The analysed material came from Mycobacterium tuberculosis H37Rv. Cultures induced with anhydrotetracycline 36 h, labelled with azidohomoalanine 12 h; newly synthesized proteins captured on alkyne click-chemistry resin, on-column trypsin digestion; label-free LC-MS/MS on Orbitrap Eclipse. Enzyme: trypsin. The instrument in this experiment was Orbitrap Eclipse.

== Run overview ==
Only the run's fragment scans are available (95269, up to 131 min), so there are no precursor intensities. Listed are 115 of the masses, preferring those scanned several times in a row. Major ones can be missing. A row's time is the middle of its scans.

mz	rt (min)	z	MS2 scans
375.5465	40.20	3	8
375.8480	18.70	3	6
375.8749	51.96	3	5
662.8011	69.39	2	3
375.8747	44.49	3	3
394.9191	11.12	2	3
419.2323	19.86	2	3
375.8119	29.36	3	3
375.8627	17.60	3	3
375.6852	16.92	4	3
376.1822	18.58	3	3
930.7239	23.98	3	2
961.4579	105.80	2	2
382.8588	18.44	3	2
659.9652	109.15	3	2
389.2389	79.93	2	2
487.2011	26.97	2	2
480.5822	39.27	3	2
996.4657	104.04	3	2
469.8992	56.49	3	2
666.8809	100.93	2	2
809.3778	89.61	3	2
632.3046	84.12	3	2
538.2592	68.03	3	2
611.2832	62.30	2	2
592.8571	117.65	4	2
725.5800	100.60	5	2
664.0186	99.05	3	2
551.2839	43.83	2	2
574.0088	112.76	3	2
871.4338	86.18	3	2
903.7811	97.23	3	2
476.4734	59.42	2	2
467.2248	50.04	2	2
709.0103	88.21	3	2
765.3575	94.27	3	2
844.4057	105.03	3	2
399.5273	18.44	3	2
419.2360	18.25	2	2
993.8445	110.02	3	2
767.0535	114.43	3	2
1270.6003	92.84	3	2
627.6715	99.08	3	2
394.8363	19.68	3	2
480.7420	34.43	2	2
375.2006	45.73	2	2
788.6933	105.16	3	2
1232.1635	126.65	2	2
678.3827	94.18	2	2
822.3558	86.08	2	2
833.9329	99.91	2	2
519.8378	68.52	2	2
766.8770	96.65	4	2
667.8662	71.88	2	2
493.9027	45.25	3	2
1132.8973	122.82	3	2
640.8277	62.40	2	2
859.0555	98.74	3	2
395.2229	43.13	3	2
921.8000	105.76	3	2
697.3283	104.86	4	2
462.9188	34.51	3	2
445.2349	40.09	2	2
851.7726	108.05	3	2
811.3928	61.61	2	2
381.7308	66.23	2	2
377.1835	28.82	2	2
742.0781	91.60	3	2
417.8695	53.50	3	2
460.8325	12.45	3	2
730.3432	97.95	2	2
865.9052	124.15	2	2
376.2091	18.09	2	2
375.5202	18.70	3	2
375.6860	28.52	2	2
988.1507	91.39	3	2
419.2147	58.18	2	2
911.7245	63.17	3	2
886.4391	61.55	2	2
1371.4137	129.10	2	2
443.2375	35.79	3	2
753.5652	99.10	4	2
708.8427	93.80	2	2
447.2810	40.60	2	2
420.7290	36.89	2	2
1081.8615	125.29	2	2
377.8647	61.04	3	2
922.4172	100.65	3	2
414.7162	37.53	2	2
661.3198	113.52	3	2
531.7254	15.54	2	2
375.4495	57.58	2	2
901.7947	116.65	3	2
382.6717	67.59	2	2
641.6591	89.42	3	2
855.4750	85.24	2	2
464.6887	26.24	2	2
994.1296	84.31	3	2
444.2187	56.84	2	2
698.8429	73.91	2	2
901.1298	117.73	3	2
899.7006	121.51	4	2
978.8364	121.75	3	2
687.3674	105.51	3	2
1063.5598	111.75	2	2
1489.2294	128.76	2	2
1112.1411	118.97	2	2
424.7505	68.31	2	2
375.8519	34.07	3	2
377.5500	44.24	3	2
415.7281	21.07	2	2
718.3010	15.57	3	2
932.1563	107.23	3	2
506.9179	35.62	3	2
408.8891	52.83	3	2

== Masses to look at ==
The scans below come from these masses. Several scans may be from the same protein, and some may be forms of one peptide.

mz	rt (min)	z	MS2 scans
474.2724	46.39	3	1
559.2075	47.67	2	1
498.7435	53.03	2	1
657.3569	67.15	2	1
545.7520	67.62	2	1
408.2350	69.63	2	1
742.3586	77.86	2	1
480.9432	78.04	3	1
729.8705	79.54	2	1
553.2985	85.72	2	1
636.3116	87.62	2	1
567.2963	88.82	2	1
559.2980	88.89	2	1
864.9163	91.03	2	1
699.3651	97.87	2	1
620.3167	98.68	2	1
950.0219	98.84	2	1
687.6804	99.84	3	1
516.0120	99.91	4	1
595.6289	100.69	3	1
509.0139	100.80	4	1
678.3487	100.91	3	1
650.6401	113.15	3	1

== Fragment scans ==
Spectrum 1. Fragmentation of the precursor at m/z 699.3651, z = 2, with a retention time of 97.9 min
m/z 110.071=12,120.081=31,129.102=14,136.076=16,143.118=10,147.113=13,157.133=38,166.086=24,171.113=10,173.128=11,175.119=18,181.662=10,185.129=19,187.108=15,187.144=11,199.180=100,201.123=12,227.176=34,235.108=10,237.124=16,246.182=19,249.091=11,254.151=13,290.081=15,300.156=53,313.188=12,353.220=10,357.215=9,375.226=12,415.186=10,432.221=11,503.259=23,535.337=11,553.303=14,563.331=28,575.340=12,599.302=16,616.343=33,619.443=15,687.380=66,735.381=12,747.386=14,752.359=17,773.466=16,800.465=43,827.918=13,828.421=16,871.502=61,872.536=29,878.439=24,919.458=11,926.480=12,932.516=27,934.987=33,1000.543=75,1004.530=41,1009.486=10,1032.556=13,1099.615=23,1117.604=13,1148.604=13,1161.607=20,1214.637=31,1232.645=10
Fragment matches:
166.086 y1
237.124 y2
185.129 b2
313.188 b3
563.331 b5
773.466 b7
872.536 b8
1032.556 b9
1161.607 b10
1232.645 b11
1214.637 b11-H2O
157.133 a2
535.337 a5
110.071 imm(H)
120.081 imm(F)
Peptide: AIQLHPLVC(cam)EAF - 0.99
From: DNA-directed RNA polymerase subunit beta' (rpoC, P9WGY7)

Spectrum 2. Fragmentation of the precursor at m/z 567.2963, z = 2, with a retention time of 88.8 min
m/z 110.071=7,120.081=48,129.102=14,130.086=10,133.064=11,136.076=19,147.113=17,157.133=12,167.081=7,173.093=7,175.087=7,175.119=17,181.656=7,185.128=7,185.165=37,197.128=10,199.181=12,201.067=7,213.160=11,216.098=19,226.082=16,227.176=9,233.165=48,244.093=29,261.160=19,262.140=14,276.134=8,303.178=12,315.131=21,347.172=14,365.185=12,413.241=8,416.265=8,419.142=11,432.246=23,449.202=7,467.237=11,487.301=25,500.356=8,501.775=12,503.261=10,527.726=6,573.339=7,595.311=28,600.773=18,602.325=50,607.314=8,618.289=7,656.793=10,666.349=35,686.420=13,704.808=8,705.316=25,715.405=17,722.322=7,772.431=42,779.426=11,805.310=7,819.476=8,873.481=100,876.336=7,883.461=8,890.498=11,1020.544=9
Fragment matches:
147.113 y1
365.185 y2
607.314 y4
819.476 y6
890.498 y7
244.093 b2
315.131 b3
129.102 y1-H2O
130.086 y1-NH3
347.172 y2-H2O
873.481 y7-NH3
226.082 b2-H2O
216.098 a2
413.241 int. EALV
Peptide: NEALVEIW(diox)K - 0.90
From: DNA-directed RNA polymerase subunit beta' (rpoC, P9WGY7)

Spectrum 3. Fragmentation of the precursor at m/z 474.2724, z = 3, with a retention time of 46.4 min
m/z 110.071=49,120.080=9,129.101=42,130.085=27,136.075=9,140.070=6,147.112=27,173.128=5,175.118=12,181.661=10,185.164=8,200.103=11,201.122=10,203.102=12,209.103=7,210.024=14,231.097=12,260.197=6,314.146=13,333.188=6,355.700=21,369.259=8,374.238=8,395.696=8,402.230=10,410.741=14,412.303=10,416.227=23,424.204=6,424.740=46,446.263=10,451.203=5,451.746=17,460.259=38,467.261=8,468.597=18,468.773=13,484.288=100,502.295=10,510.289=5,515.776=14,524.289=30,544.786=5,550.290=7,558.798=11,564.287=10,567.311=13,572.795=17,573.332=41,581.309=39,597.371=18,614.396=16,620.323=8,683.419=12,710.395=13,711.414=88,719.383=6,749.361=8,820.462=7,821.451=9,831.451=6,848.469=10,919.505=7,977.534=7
Fragment matches:
147.112 y1
260.197 y2
374.238 y3
502.295 y4
573.332 y5
710.395 y6
355.700 y6 2+
369.259 b3
484.288 b4
597.371 b5
711.414 b6
848.469 b7
424.740 b7 2+
919.505 b8
460.259 b8 2+
524.289 b9 2+
581.309 b10 2+
129.101 y1-H2O
130.085 y1-NH3
567.311 y10-H2O 2+
467.261 b4-NH3
831.451 b7-NH3
416.227 b7-NH3 2+
451.746 b8-NH3 2+
515.776 b9-NH3 2+
572.795 b10-NH3 2+
683.419 a6
468.597 precursor-NH3 3+
200.103 int. AQ
209.103 int. HA
314.146 int. AQN
451.203 int. NHAQ
110.071 imm(H)
Peptide: RLVDLNHAQNIK - 0.99
From: DNA-directed RNA polymerase subunit beta' (rpoC, P9WGY7)

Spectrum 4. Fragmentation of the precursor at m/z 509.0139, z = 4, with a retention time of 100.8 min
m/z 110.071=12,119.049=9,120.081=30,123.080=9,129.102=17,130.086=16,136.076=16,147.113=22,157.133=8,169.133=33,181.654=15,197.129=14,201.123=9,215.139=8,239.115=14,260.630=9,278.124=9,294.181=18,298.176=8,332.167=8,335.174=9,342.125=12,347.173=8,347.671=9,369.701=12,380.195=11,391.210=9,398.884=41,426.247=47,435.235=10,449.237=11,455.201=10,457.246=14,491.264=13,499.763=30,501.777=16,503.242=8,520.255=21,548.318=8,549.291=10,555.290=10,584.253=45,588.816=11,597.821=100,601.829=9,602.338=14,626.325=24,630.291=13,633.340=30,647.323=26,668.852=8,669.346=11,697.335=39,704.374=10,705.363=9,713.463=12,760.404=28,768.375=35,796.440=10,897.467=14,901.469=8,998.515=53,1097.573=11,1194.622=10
Fragment matches:
147.113 y1
294.181 y2
457.246 y3
647.323 y4
760.404 y5
897.467 y6
449.237 y6 2+
998.515 y7
499.763 y7 2+
1097.573 y8
549.291 y8 2+
1194.622 y9
597.821 y9 2+
398.884 y9 3+
633.340 y10 2+
668.852 y11 2+
342.125 b3
455.201 b4
584.253 b5
697.335 b6
768.375 b7
129.102 y1-H2O
130.086 y1-NH3
630.291 y4-NH3
588.816 y9-H2O 2+
278.124 b3-CH4SO
391.210 b4-CH4SO
520.255 b5-CH4SO
704.374 b7-CH4SO
669.346 a6
169.133 int. PV-CO
197.129 int. PV
201.123 int. VT
239.115 int. TH
298.176 int. PVT
380.195 int. HIE
435.235 int. PVTH
548.318 int. PVTHI
110.071 imm(H)
120.081 imm(F)
136.076 imm(Y)
Peptide: M(ox)GHIELAAPVTHIW(kyn)YFK - 0.90
From: DNA-directed RNA polymerase subunit beta' (rpoC, P9WGY7)

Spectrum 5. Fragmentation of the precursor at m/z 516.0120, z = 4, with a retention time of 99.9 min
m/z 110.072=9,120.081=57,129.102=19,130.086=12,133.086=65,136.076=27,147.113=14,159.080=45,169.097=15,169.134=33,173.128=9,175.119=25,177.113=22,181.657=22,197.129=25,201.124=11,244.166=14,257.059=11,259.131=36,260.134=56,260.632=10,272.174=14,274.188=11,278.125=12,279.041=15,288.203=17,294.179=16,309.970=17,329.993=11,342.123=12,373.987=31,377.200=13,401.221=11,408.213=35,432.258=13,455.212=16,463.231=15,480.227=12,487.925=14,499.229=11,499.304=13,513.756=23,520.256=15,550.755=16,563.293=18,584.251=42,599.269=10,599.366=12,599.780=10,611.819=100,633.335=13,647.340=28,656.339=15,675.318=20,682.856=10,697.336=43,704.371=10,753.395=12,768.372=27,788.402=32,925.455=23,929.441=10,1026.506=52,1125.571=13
Against scan 4, this peptide measures about 27.99 Da heavier. The peaks in common include that scan's b3, b4, b5, b6, b7, y1 and y2. Shifted by that mass, divided by the ion's charge: that scan's y4 to 675.318, y5 to 788.402, y6 to 925.455, y6 2+ to 463.231, y7 to 1026.506.
Fragment matches:
147.113 y1
294.179 y2
675.318 y4
788.402 y5
925.455 y6
463.231 y6 2+
1026.506 y7
513.756 y7 2+
1125.571 y8
563.293 y8 2+
611.819 y9 2+
408.213 y9 3+
647.340 y10 2+
682.856 y11 2+
342.123 b3
455.212 b4
584.251 b5
697.336 b6
768.372 b7
129.102 y1-H2O
130.086 y1-NH3
278.125 b3-CH4SO
520.256 b5-CH4SO
633.335 b6-CH4SO
704.371 b7-CH4SO
169.097 int. AP
169.134 int. PV-CO
173.128 int. VT-CO
197.129 int. PV
201.124 int. VT
110.072 imm(H)
120.081 imm(F)
136.076 imm(Y)
Peptide: M(ox)GHIELAAPVTHIW(diox)YFK - 0.85 / none of these - 0.15
From: DNA-directed RNA polymerase subunit beta' (rpoC, P9WGY7)

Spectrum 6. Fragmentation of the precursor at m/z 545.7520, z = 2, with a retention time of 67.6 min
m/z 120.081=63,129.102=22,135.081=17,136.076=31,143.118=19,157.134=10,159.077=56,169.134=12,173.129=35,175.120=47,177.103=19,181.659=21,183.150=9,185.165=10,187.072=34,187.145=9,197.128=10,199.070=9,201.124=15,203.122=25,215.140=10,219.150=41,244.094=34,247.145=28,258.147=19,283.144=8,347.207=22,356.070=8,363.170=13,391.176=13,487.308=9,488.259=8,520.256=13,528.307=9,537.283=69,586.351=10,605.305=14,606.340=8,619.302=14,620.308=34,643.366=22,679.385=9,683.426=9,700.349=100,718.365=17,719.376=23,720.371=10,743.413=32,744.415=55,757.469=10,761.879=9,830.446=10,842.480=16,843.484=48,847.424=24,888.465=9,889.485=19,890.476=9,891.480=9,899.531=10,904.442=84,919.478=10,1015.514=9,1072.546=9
Fragment matches:
175.120 y1
347.207 y3
537.283 y4
700.349 y5
847.424 y6
904.442 y7
187.072 b2
244.094 b3
520.256 y4-NH3
159.077 a2
363.170 int. W(kyn)AT
120.081 imm(F)
136.076 imm(Y)
Peptide: DAGFYW(kyn)ATR - 0.90
From: DNA-directed RNA polymerase subunit beta' (rpoC, P9WGY7)

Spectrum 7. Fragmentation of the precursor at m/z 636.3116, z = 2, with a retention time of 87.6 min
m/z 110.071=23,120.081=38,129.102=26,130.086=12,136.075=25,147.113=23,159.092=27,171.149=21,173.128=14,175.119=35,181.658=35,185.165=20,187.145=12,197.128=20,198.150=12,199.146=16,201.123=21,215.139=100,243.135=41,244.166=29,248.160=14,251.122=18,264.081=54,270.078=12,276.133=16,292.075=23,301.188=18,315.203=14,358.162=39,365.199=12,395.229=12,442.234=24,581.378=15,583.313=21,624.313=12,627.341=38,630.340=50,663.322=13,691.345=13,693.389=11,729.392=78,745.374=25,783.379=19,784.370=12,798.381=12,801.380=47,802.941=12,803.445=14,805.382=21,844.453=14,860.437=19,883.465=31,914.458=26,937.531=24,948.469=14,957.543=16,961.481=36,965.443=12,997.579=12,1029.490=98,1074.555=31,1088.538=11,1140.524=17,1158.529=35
Fragment matches:
147.113 y1
248.160 y2
395.229 y3
583.313 y5
801.380 y6
914.458 y7
1029.490 y8
1158.529 y9
243.135 b2
358.162 b3
129.102 y1-H2O
130.086 y1-NH3
1140.524 y9-H2O
215.139 a2
120.081 imm(F)
159.092 imm(W)
Peptide: LEDIW(diox)STFTK - 0.90
From: DNA-directed RNA polymerase subunit beta' (rpoC, P9WGY7)

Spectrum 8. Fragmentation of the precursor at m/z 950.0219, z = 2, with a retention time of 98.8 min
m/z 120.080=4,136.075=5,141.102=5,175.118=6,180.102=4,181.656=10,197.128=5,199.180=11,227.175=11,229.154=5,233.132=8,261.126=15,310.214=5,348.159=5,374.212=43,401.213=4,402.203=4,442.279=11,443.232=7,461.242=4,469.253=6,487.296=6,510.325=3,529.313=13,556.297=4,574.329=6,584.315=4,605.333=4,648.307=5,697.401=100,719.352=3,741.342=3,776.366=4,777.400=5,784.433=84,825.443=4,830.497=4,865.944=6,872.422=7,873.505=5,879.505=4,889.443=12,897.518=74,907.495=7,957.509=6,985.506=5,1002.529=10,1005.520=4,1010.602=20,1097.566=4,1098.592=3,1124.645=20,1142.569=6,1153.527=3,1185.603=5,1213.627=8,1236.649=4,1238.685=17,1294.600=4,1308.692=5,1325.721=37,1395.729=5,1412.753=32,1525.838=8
Fragment matches:
229.154 y2
442.279 y4
529.313 y5
697.401 y7
784.433 y8
897.518 y9
1010.602 y10
1124.645 y11
1238.685 y12
1325.721 y13
1412.753 y14
1525.838 y15
227.175 b2
374.212 b3
487.296 b4
574.329 b5
889.443 b8
1002.529 b9
879.505 y9-H2O
1308.692 y13-NH3
1395.729 y14-NH3
310.214 b3-CH4SO
825.443 b8-CH4SO
872.422 b8-NH3
985.506 b9-NH3
1098.592 b10-NH3
199.180 a2
233.132 int. LM(ox)-CO
261.126 int. LM(ox)
348.159 int. M(ox)LS
461.242 int. LM(ox)LS
469.253 int. PASGR
Peptide: ILM(ox)LSSNNILSPASGRPL - 0.99
From: DNA-directed RNA polymerase subunit beta' (rpoC, P9WGY7)

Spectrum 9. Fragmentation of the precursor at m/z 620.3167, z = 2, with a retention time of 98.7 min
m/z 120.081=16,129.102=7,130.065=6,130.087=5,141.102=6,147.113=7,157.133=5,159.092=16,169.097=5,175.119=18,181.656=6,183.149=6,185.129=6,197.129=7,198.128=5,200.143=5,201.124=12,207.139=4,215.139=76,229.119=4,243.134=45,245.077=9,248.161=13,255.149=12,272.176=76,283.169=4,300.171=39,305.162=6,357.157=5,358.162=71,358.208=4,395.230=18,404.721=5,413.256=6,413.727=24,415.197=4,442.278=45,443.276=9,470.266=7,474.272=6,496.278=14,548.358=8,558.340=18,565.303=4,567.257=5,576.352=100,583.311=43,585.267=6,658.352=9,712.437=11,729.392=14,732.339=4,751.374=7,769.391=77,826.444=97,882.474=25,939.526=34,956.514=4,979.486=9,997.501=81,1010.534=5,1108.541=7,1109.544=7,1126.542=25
Against scan 7, the neutral mass is about 31.99 Da lighter. The peaks in common include scan 7's b2, b3, y1, y2, y3 and y5. Shifted by that mass: scan 7's y6 to 769.391, y7 to 882.474, y8 to 997.501, y9 to 1126.542.
Fragment matches:
147.113 y1
248.161 y2
395.230 y3
496.278 y4
583.311 y5
769.391 y6
882.474 y7
997.501 y8
1126.542 y9
243.134 b2
358.162 b3
129.102 y1-H2O
130.087 y1-NH3
565.303 y5-H2O
751.374 y6-H2O
979.486 y8-H2O
1108.541 y9-H2O
215.139 a2
201.124 int. DI-CO
229.119 int. DI
245.077 int. ED
415.197 int. DIW
120.081 imm(F)
159.092 imm(W)
1109.544 y9-H2O iso1
Peptide: LEDIWSTFTK - 0.99
From: DNA-directed RNA polymerase subunit beta' (rpoC, P9WGY7)
Probably co-isolated: WILPATDPLGR, 2+, precursor 619.85. Ions: y1 175.119, b2 300.171, b3 413.256, y4 442.278, y6 658.352, y7 729.392, y8 826.444, y9 939.526

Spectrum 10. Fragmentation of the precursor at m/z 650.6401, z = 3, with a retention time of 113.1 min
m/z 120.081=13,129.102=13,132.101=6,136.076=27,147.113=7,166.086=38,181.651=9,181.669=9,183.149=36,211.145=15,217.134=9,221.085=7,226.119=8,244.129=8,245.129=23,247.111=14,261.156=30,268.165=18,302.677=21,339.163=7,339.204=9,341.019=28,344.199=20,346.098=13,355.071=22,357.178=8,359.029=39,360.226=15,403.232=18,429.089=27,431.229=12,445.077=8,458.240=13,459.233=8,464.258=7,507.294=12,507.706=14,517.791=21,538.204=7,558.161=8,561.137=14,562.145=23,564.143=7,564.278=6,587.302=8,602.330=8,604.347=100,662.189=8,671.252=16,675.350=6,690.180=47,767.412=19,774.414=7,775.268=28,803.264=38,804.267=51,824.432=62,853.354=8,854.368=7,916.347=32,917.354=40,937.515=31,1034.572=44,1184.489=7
Fragment matches:
147.113 y1
261.156 y2
360.226 y3
507.294 y4
604.347 y5
302.677 y5 2+
767.412 y6
824.432 y7
937.515 y8
1034.572 y9
517.791 y9 2+
247.111 b2
690.180 b5
803.264 b6
916.347 b7
129.102 y1-H2O
244.129 y2-NH3
775.268 a6
183.149 int. LP-CO
211.145 int. LP
217.134 int. PF-CO
245.129 int. PF
268.165 int. PLG
344.199 int. PFV
431.229 int. PLGY
458.240 int. PFVN
675.350 int. PLGYPF
120.081 imm(F)
136.076 imm(Y)
Peptide: VM(ox)FNELLPLGYPFVNK with an iron(III) ion in place of three protons (+52.911 Da) (unlocalised) - 0.90
From: DNA-directed RNA polymerase subunit beta' (rpoC, P9WGY7)

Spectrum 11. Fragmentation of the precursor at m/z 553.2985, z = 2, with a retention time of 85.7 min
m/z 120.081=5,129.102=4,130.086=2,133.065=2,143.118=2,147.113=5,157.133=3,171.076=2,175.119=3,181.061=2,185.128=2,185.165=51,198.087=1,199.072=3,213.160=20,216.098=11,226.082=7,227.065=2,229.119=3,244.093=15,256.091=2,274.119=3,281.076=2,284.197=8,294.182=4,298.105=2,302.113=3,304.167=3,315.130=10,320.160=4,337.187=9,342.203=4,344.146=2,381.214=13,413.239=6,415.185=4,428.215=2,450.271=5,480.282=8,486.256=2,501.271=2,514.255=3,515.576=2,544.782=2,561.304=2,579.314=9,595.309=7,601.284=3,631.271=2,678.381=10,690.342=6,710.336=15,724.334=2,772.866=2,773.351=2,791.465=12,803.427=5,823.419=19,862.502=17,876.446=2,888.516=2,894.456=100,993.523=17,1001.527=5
Compared with scan 2, this peptide measures about 28.00 Da lighter. Shared peaks include scan 2's b2, b3 and y1. Moved by the same mass: that scan's y2 to 337.187, y4 to 579.314, y6 to 791.465, y7 to 862.502.
Fragment matches:
147.113 y1
337.187 y2
450.271 y3
579.314 y4
678.381 y5
791.465 y6
862.502 y7
244.093 b2
315.130 b3
428.215 b4
129.102 y1-H2O
130.086 y1-NH3
320.160 y2-NH3
561.304 y4-H2O
226.082 b2-H2O
227.065 b2-NH3
298.105 b3-NH3
216.098 a2
544.782 precursor-NH3 2+
284.197 int. ALV
342.203 int. LVE
413.239 int. EALV
Peptide: NEALVEIW(kyn)K - 0.90
From: DNA-directed RNA polymerase subunit beta' (rpoC, P9WGY7)

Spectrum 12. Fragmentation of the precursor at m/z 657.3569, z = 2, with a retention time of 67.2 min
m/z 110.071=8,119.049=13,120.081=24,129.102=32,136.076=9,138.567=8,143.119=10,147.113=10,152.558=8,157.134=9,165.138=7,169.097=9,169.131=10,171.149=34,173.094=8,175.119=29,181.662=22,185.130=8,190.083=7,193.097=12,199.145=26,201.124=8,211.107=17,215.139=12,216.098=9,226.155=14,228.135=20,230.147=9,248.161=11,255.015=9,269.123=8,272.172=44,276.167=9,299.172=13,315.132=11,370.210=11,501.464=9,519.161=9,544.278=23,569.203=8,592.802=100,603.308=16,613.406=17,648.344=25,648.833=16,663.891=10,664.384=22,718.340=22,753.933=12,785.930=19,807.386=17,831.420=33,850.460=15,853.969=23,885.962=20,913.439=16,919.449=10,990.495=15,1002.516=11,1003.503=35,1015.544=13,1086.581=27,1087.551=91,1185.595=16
Fragment matches:
175.119 y1
603.308 y5
718.340 y6
831.420 y7
1015.544 y9
1086.581 y10
228.135 b2
299.172 b3
370.210 b4
211.107 b2-NH3
Peptide: VQAAIIN(deam)DLAER - 0.99
From: DNA-directed RNA polymerase subunit beta' (rpoC, P9WGY7)

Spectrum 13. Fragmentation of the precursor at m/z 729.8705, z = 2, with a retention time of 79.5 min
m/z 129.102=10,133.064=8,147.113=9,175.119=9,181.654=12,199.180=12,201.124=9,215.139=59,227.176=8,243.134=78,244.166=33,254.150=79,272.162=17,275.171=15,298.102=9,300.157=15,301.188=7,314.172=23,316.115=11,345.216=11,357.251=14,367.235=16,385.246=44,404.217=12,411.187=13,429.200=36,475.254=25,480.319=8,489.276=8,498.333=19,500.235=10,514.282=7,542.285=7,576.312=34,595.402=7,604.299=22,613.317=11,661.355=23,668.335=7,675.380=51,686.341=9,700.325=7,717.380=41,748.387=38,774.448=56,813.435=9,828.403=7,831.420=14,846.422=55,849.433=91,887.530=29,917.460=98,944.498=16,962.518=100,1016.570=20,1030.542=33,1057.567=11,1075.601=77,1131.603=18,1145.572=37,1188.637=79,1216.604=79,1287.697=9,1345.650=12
Fragment matches:
147.113 y1
275.171 y3
404.217 y4
475.254 y5
604.299 y6
717.380 y7
846.422 y8
917.460 y9
1030.542 y10
1145.572 y11
1216.604 y12
1345.650 y13
243.134 b2
314.172 b3
429.200 b4
542.285 b5
613.317 b6
129.102 y1-H2O
201.124 y2-NH3
411.187 b4-H2O
215.139 a2
298.102 int. EAD-H2O
300.157 int. ADL
316.115 int. EAD
Peptide: LEADLAELEAEGAK - 0.99
From: DNA-directed RNA polymerase subunit beta' (rpoC, P9WGY7)
Probably co-isolated: ASIIILTSGTTGTPK, 2+, precursor 730.42. Ions: y2 244.166, b3 272.162, y3 345.216, b4 385.246, b5 498.333, y7 661.355, y8 748.387, y9 849.433, y10 962.518, y11 1075.601

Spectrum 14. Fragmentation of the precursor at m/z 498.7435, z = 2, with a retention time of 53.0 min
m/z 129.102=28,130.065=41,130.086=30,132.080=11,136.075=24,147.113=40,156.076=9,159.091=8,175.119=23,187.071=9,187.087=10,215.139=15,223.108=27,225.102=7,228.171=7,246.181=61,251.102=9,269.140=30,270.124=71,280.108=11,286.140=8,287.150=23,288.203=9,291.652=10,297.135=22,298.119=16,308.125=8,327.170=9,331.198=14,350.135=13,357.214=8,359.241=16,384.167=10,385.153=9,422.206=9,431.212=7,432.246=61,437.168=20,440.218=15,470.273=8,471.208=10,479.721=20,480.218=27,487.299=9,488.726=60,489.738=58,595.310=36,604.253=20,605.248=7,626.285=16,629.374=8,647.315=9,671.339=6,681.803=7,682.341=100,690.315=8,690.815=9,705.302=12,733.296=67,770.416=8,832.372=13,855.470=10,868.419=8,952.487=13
Fragment matches:
147.113 y1
246.181 y2
432.246 y4
595.310 y5
682.341 y6
868.419 y7
129.102 y1-H2O
130.086 y1-NH3
228.171 y2-H2O
357.214 y3-H2O
297.135 b2-H2O
298.119 b2-NH3
384.167 b3-H2O
385.153 b3-NH3
604.253 b5-H2O
733.296 b6-H2O
287.150 a2
489.738 precursor-H2O 2+
187.071 int. GE
223.108 int. SY-CO
251.102 int. SY
286.140 int. GEV
308.125 int. SYG
350.135 int. YGE
437.168 int. SYGE
136.075 imm(Y)
159.091 imm(W)
Peptide: QWSYGEVK - 0.99
From: DNA-directed RNA polymerase subunit beta' (rpoC, P9WGY7)

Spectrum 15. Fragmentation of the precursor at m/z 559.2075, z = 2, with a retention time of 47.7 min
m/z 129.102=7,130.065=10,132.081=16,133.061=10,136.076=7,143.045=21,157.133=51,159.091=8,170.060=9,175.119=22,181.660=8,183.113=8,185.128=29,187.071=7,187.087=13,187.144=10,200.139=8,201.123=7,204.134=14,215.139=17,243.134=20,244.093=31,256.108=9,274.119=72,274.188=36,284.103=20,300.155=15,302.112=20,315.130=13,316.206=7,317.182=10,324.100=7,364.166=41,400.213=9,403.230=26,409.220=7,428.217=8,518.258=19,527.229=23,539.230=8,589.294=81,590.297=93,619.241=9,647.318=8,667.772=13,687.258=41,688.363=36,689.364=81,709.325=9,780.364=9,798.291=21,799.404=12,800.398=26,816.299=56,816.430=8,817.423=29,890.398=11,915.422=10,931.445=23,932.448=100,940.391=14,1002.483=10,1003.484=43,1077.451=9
Fragment matches:
204.134 y2
364.166 y3
527.229 y4
687.258 y5
816.299 y6
302.112 b2
129.102 y1-H2O
798.291 y6-H2O
284.103 b2-H2O
274.119 a2
136.076 imm(Y)
159.091 imm(W)
Peptide: DWEC(cam)YC(cam)GK - 0.99
From: DNA-directed RNA polymerase subunit beta' (rpoC, P9WGY7)
Probably co-isolated: IEVPC(cam)HC(cam)AGAGDAYR, 3+, precursor 559.25. Ions: y1 175.119, b2 243.134, y3 409.220, y7 709.325, y8 780.364, y9 940.391, y10 1077.451

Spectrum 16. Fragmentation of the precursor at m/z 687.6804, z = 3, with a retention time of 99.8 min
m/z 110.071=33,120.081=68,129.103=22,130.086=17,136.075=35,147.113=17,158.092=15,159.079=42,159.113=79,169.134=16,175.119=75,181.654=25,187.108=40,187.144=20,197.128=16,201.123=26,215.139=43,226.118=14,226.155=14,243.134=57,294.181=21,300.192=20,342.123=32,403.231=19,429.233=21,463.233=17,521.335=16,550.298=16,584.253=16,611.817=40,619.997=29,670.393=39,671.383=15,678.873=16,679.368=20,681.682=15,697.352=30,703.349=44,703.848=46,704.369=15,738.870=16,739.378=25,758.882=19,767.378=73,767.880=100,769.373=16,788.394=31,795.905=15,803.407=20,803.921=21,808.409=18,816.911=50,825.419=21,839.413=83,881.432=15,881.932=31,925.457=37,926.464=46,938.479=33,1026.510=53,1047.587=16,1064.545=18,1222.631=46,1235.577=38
The same neutral mass as scan 5, in a different charge state and at about the same time. The peaks in common include scan 5's b5, y1, y2, y5, y6, y6 2+, y7 and y9 2+.
Fragment matches:
147.113 y1
294.181 y2
788.394 y5
925.457 y6
463.233 y6 2+
1026.510 y7
1222.631 y9
611.817 y9 2+
803.921 y13 2+
342.123 b3
584.253 b5
839.413 b8
129.103 y1-H2O
130.086 y1-NH3
704.369 b7-CH4SO
681.682 precursor-H2O 3+
110.071 imm(H)
120.081 imm(F)
136.075 imm(Y)
Peptide: M(ox)GHIELAAPVTHIW(diox)YFK - 0.85 / none of these - 0.15
From: DNA-directed RNA polymerase subunit beta' (rpoC, P9WGY7)
Probably co-isolated: SVLEVGAGIGDHTQFFLDR, 3+, precursor 687.68. Ions: y1 175.119, b2 187.108, b3 300.192, y3 403.231, b4 429.233, y4 550.298, y10 1235.577

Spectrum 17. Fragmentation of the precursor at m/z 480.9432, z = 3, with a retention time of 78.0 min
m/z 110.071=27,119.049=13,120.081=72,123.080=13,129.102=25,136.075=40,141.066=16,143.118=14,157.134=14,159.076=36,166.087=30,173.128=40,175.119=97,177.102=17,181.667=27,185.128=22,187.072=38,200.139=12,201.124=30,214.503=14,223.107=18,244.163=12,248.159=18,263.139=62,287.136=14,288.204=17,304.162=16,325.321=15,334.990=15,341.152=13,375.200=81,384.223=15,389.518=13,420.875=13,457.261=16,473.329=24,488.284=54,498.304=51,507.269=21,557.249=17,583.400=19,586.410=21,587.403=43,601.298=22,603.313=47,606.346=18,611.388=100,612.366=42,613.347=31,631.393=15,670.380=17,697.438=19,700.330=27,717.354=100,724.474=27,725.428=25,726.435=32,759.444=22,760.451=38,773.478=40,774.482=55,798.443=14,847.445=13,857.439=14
Fragment matches:
175.119 y1
304.162 y2
375.200 y3
488.284 y4
603.313 y5
717.354 y6
498.304 b5
611.388 b6
724.474 b7
287.136 y2-NH3
700.330 y6-NH3
384.223 int. QAAI
Peptide: KVQAAIINDLAER - 0.99
From: DNA-directed RNA polymerase subunit beta' (rpoC, P9WGY7)

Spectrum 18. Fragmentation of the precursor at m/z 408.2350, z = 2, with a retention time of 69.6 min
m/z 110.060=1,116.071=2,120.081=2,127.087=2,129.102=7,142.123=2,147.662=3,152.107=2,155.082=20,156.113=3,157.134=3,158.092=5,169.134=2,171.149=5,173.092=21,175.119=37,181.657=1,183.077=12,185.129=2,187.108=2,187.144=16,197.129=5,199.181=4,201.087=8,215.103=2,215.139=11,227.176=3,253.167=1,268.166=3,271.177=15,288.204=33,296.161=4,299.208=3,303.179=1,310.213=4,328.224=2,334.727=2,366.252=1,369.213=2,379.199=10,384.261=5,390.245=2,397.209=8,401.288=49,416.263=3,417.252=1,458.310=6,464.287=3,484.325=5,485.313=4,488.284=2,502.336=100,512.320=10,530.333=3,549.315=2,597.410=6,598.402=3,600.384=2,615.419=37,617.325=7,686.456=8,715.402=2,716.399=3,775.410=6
Fragment matches:
175.119 y1
488.284 y4
617.325 y5
716.399 y6
158.092 y1-NH3
171.149 a2
Peptide: VVELAER - 0.65 / GDLELLR - 0.10 / none of these - 0.25
From: DNA-directed RNA polymerase subunit beta' (rpoC, P9WGY7) (or a close relative), if the peptide is right

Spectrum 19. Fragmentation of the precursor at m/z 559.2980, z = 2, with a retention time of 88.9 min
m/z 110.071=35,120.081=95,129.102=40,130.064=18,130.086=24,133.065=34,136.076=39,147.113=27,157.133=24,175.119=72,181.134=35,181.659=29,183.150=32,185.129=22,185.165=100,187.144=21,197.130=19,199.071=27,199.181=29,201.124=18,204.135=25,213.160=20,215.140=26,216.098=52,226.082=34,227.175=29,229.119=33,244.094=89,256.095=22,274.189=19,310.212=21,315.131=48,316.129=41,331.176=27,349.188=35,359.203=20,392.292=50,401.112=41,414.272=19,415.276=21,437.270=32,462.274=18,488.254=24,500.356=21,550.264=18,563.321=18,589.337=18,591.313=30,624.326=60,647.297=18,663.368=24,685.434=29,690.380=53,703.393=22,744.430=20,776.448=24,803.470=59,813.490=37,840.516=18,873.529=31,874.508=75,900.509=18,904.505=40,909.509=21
Relative to scan 11, the neutral mass is about 12.00 Da heavier. The peaks in common include scan 11's b2, b3 and y1. Shifted by that mass: that scan's y2 to 349.188, y3 to 462.274, y4 to 591.313, y5 to 690.380, y6 to 803.470.
Fragment matches:
147.113 y1
349.188 y2
462.274 y3
591.313 y4
690.380 y5
803.470 y6
874.508 y7
244.094 b2
315.131 b3
129.102 y1-H2O
130.086 y1-NH3
331.176 y2-H2O
226.082 b2-H2O
216.098 a2
Peptide: NEALVEIW(ox)K - 0.90
From: DNA-directed RNA polymerase subunit beta' (rpoC, P9WGY7)

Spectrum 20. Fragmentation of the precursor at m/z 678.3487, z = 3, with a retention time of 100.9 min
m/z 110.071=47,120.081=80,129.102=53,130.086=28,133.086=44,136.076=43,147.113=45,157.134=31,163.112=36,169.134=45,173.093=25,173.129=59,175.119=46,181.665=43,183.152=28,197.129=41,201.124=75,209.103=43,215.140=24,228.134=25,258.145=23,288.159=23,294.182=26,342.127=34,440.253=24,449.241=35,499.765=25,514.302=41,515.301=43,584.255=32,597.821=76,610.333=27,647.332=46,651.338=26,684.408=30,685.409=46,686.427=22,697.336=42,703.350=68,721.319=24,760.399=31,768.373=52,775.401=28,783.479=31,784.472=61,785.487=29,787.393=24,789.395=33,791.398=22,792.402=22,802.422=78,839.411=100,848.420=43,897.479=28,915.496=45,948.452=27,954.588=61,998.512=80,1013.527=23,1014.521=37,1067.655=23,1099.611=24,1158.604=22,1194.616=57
The same neutral mass as scan 4, at another charge and at about the same time. Shared peaks include that scan's y4, y5, y6, y6 2+, y7, y7 2+, y9 and y9 2+.
Fragment matches:
147.113 y1
294.182 y2
647.332 y4
760.399 y5
897.479 y6
449.241 y6 2+
998.512 y7
499.765 y7 2+
1194.616 y9
597.821 y9 2+
610.333 y15 3+
342.127 b3
584.255 b5
697.336 b6
768.373 b7
839.411 b8
129.102 y1-H2O
130.086 y1-NH3
110.071 imm(H)
120.081 imm(F)
136.076 imm(Y)
Peptide: M(ox)GHIELAAPVTHIW(kyn)YFK - 0.85 / none of these - 0.15
From: DNA-directed RNA polymerase subunit beta' (rpoC, P9WGY7)

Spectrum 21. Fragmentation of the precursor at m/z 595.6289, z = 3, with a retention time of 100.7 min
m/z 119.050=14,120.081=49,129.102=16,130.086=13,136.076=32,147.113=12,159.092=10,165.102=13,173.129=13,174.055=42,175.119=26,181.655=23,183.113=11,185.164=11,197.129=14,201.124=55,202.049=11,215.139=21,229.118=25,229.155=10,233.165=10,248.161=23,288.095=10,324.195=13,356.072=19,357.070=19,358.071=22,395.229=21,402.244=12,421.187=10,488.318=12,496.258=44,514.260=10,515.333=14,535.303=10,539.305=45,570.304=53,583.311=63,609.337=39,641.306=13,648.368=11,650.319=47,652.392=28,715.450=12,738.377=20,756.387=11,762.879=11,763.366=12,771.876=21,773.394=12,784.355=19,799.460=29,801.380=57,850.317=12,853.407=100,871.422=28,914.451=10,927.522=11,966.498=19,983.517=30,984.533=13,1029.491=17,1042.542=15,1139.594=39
Against scan 7, this peptide measures about 513.26 Da heavier. The peaks in common include scan 7's y1, y2, y3, y5, y6 and y8. Shifted by that mass: that scan's b2 to 756.387 (b6 here), b3 to 871.422 (b7 here).
Fragment matches:
147.113 y1
248.161 y2
395.229 y3
583.311 y5
801.380 y6
1029.491 y8
771.876 y12 2+
514.260 b4
756.387 b6
871.422 b7
129.102 y1-H2O
130.086 y1-NH3
784.355 y6-NH3
762.879 y12-H2O 2+
763.366 y12-NH3 2+
609.337 b5-H2O
738.377 b6-H2O
853.407 b7-H2O
966.498 b8-H2O
215.139 a2
201.124 int. LD-CO
229.118 int. LD
120.081 imm(F)
159.092 imm(W)
Peptide: ELDRLEDIW(diox)STFTK - 0.90
From: DNA-directed RNA polymerase subunit beta' (rpoC, P9WGY7)

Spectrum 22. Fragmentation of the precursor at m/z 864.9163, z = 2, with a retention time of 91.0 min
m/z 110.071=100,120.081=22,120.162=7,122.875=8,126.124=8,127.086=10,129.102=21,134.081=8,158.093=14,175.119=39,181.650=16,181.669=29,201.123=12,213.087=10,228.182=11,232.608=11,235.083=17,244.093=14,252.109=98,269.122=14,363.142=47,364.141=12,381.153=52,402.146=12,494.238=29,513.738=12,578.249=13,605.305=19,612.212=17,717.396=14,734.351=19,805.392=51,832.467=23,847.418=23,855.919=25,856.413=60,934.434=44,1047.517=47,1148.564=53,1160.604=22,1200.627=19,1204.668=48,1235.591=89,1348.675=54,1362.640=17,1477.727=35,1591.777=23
Fragment matches:
175.119 y1
605.305 y5
734.351 y6
805.392 y7
934.434 y8
1047.517 y9
1148.564 y10
1235.591 y11
1348.675 y12
1477.727 y13
1591.777 y14
252.109 b2
381.153 b3
494.238 b4
158.093 y1-NH3
235.083 b2-NH3
363.142 b3-H2O
855.919 precursor-H2O 2+
856.413 precursor-NH3 2+
201.123 int. LS
244.093 int. NE
110.071 imm(H)
Peptide: HNELSTLEAEMAVER - 0.99
From: DNA-directed RNA polymerase subunit beta' (rpoC, P9WGY7)

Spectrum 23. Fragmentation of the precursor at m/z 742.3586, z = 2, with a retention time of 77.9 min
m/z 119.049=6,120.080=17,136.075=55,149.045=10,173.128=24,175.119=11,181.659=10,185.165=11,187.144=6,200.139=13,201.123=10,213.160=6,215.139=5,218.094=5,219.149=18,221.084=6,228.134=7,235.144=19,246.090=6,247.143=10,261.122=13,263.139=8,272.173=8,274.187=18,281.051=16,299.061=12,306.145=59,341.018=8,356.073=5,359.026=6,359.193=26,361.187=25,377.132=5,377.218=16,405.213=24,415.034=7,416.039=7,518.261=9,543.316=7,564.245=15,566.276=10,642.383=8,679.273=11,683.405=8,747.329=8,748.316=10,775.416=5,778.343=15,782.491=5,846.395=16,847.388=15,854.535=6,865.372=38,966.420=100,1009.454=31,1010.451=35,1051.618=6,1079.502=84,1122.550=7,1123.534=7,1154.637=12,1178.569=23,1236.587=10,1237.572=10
Fragment matches:
175.119 y1
564.245 y4
679.273 y5
778.343 y6
865.372 y7
966.420 y8
1079.502 y9
306.145 b3
405.213 b4
377.218 a4
185.165 int. VI-CO
187.144 int. IT-CO
213.160 int. VI
215.139 int. IT
235.144 int. YV-CO
263.139 int. YV
136.075 imm(Y)
Peptide: AAYVITSVDEEMR - 0.99
From: DNA-directed RNA polymerase subunit beta' (rpoC, P9WGY7)

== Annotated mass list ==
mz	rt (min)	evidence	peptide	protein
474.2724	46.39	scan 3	RLVDLNHAQNIK	rpoC
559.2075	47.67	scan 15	DWEC(cam)YC(cam)GK	rpoC
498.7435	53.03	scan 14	QWSYGEVK	rpoC
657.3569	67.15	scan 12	VQAAIIN(deam)DLAER	rpoC
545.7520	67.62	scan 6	DAGFYW(kyn)ATR	rpoC
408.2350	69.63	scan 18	VVELAER (uncertain)	rpoC (or a close relative), if the peptide is right
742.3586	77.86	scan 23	AAYVITSVDEEMR	rpoC
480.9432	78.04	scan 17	KVQAAIINDLAER	rpoC
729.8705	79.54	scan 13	LEADLAELEAEGAK	rpoC
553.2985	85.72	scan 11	NEALVEIW(kyn)K	rpoC
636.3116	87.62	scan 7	LEDIW(diox)STFTK	rpoC
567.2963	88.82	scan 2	NEALVEIW(diox)K	rpoC
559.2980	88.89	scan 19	NEALVEIW(ox)K	rpoC
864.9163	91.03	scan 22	HNELSTLEAEMAVER	rpoC
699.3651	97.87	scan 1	AIQLHPLVC(cam)EAF	rpoC
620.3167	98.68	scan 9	LEDIWSTFTK	rpoC
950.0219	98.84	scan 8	ILM(ox)LSSNNILSPASGRPL	rpoC
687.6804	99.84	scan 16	M(ox)GHIELAAPVTHIW(diox)YFK	rpoC
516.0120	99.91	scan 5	M(ox)GHIELAAPVTHIW(diox)YFK	rpoC
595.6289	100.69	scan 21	ELDRLEDIW(diox)STFTK	rpoC
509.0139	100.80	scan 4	M(ox)GHIELAAPVTHIW(kyn)YFK	rpoC
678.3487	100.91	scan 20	M(ox)GHIELAAPVTHIW(kyn)YFK	rpoC
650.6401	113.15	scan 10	VM(ox)FNELLPLGYPFVNK and an iron(III) ion in place of three protons (+52.911 Da), position not fixed by the fragments	rpoC

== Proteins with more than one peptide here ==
- Scans 1, 2, 3, 4, 5, 6, 7, 8, 9, 10, 11, 12, 13, 14, 15, 16, 17, 19, 20, 21, 22 and 23: 16 peptides of DNA-directed RNA polymerase subunit beta' (rpoC, P9WGY7). These scans cover residues 22-29, 57-64, 92-108, 132-159, 177-190, 215-228, 459-470, 521-532, 557-574, 671-686, 691-703, 718-726 and 771-779 of its 1316 residues. Scan 18 may belong here too.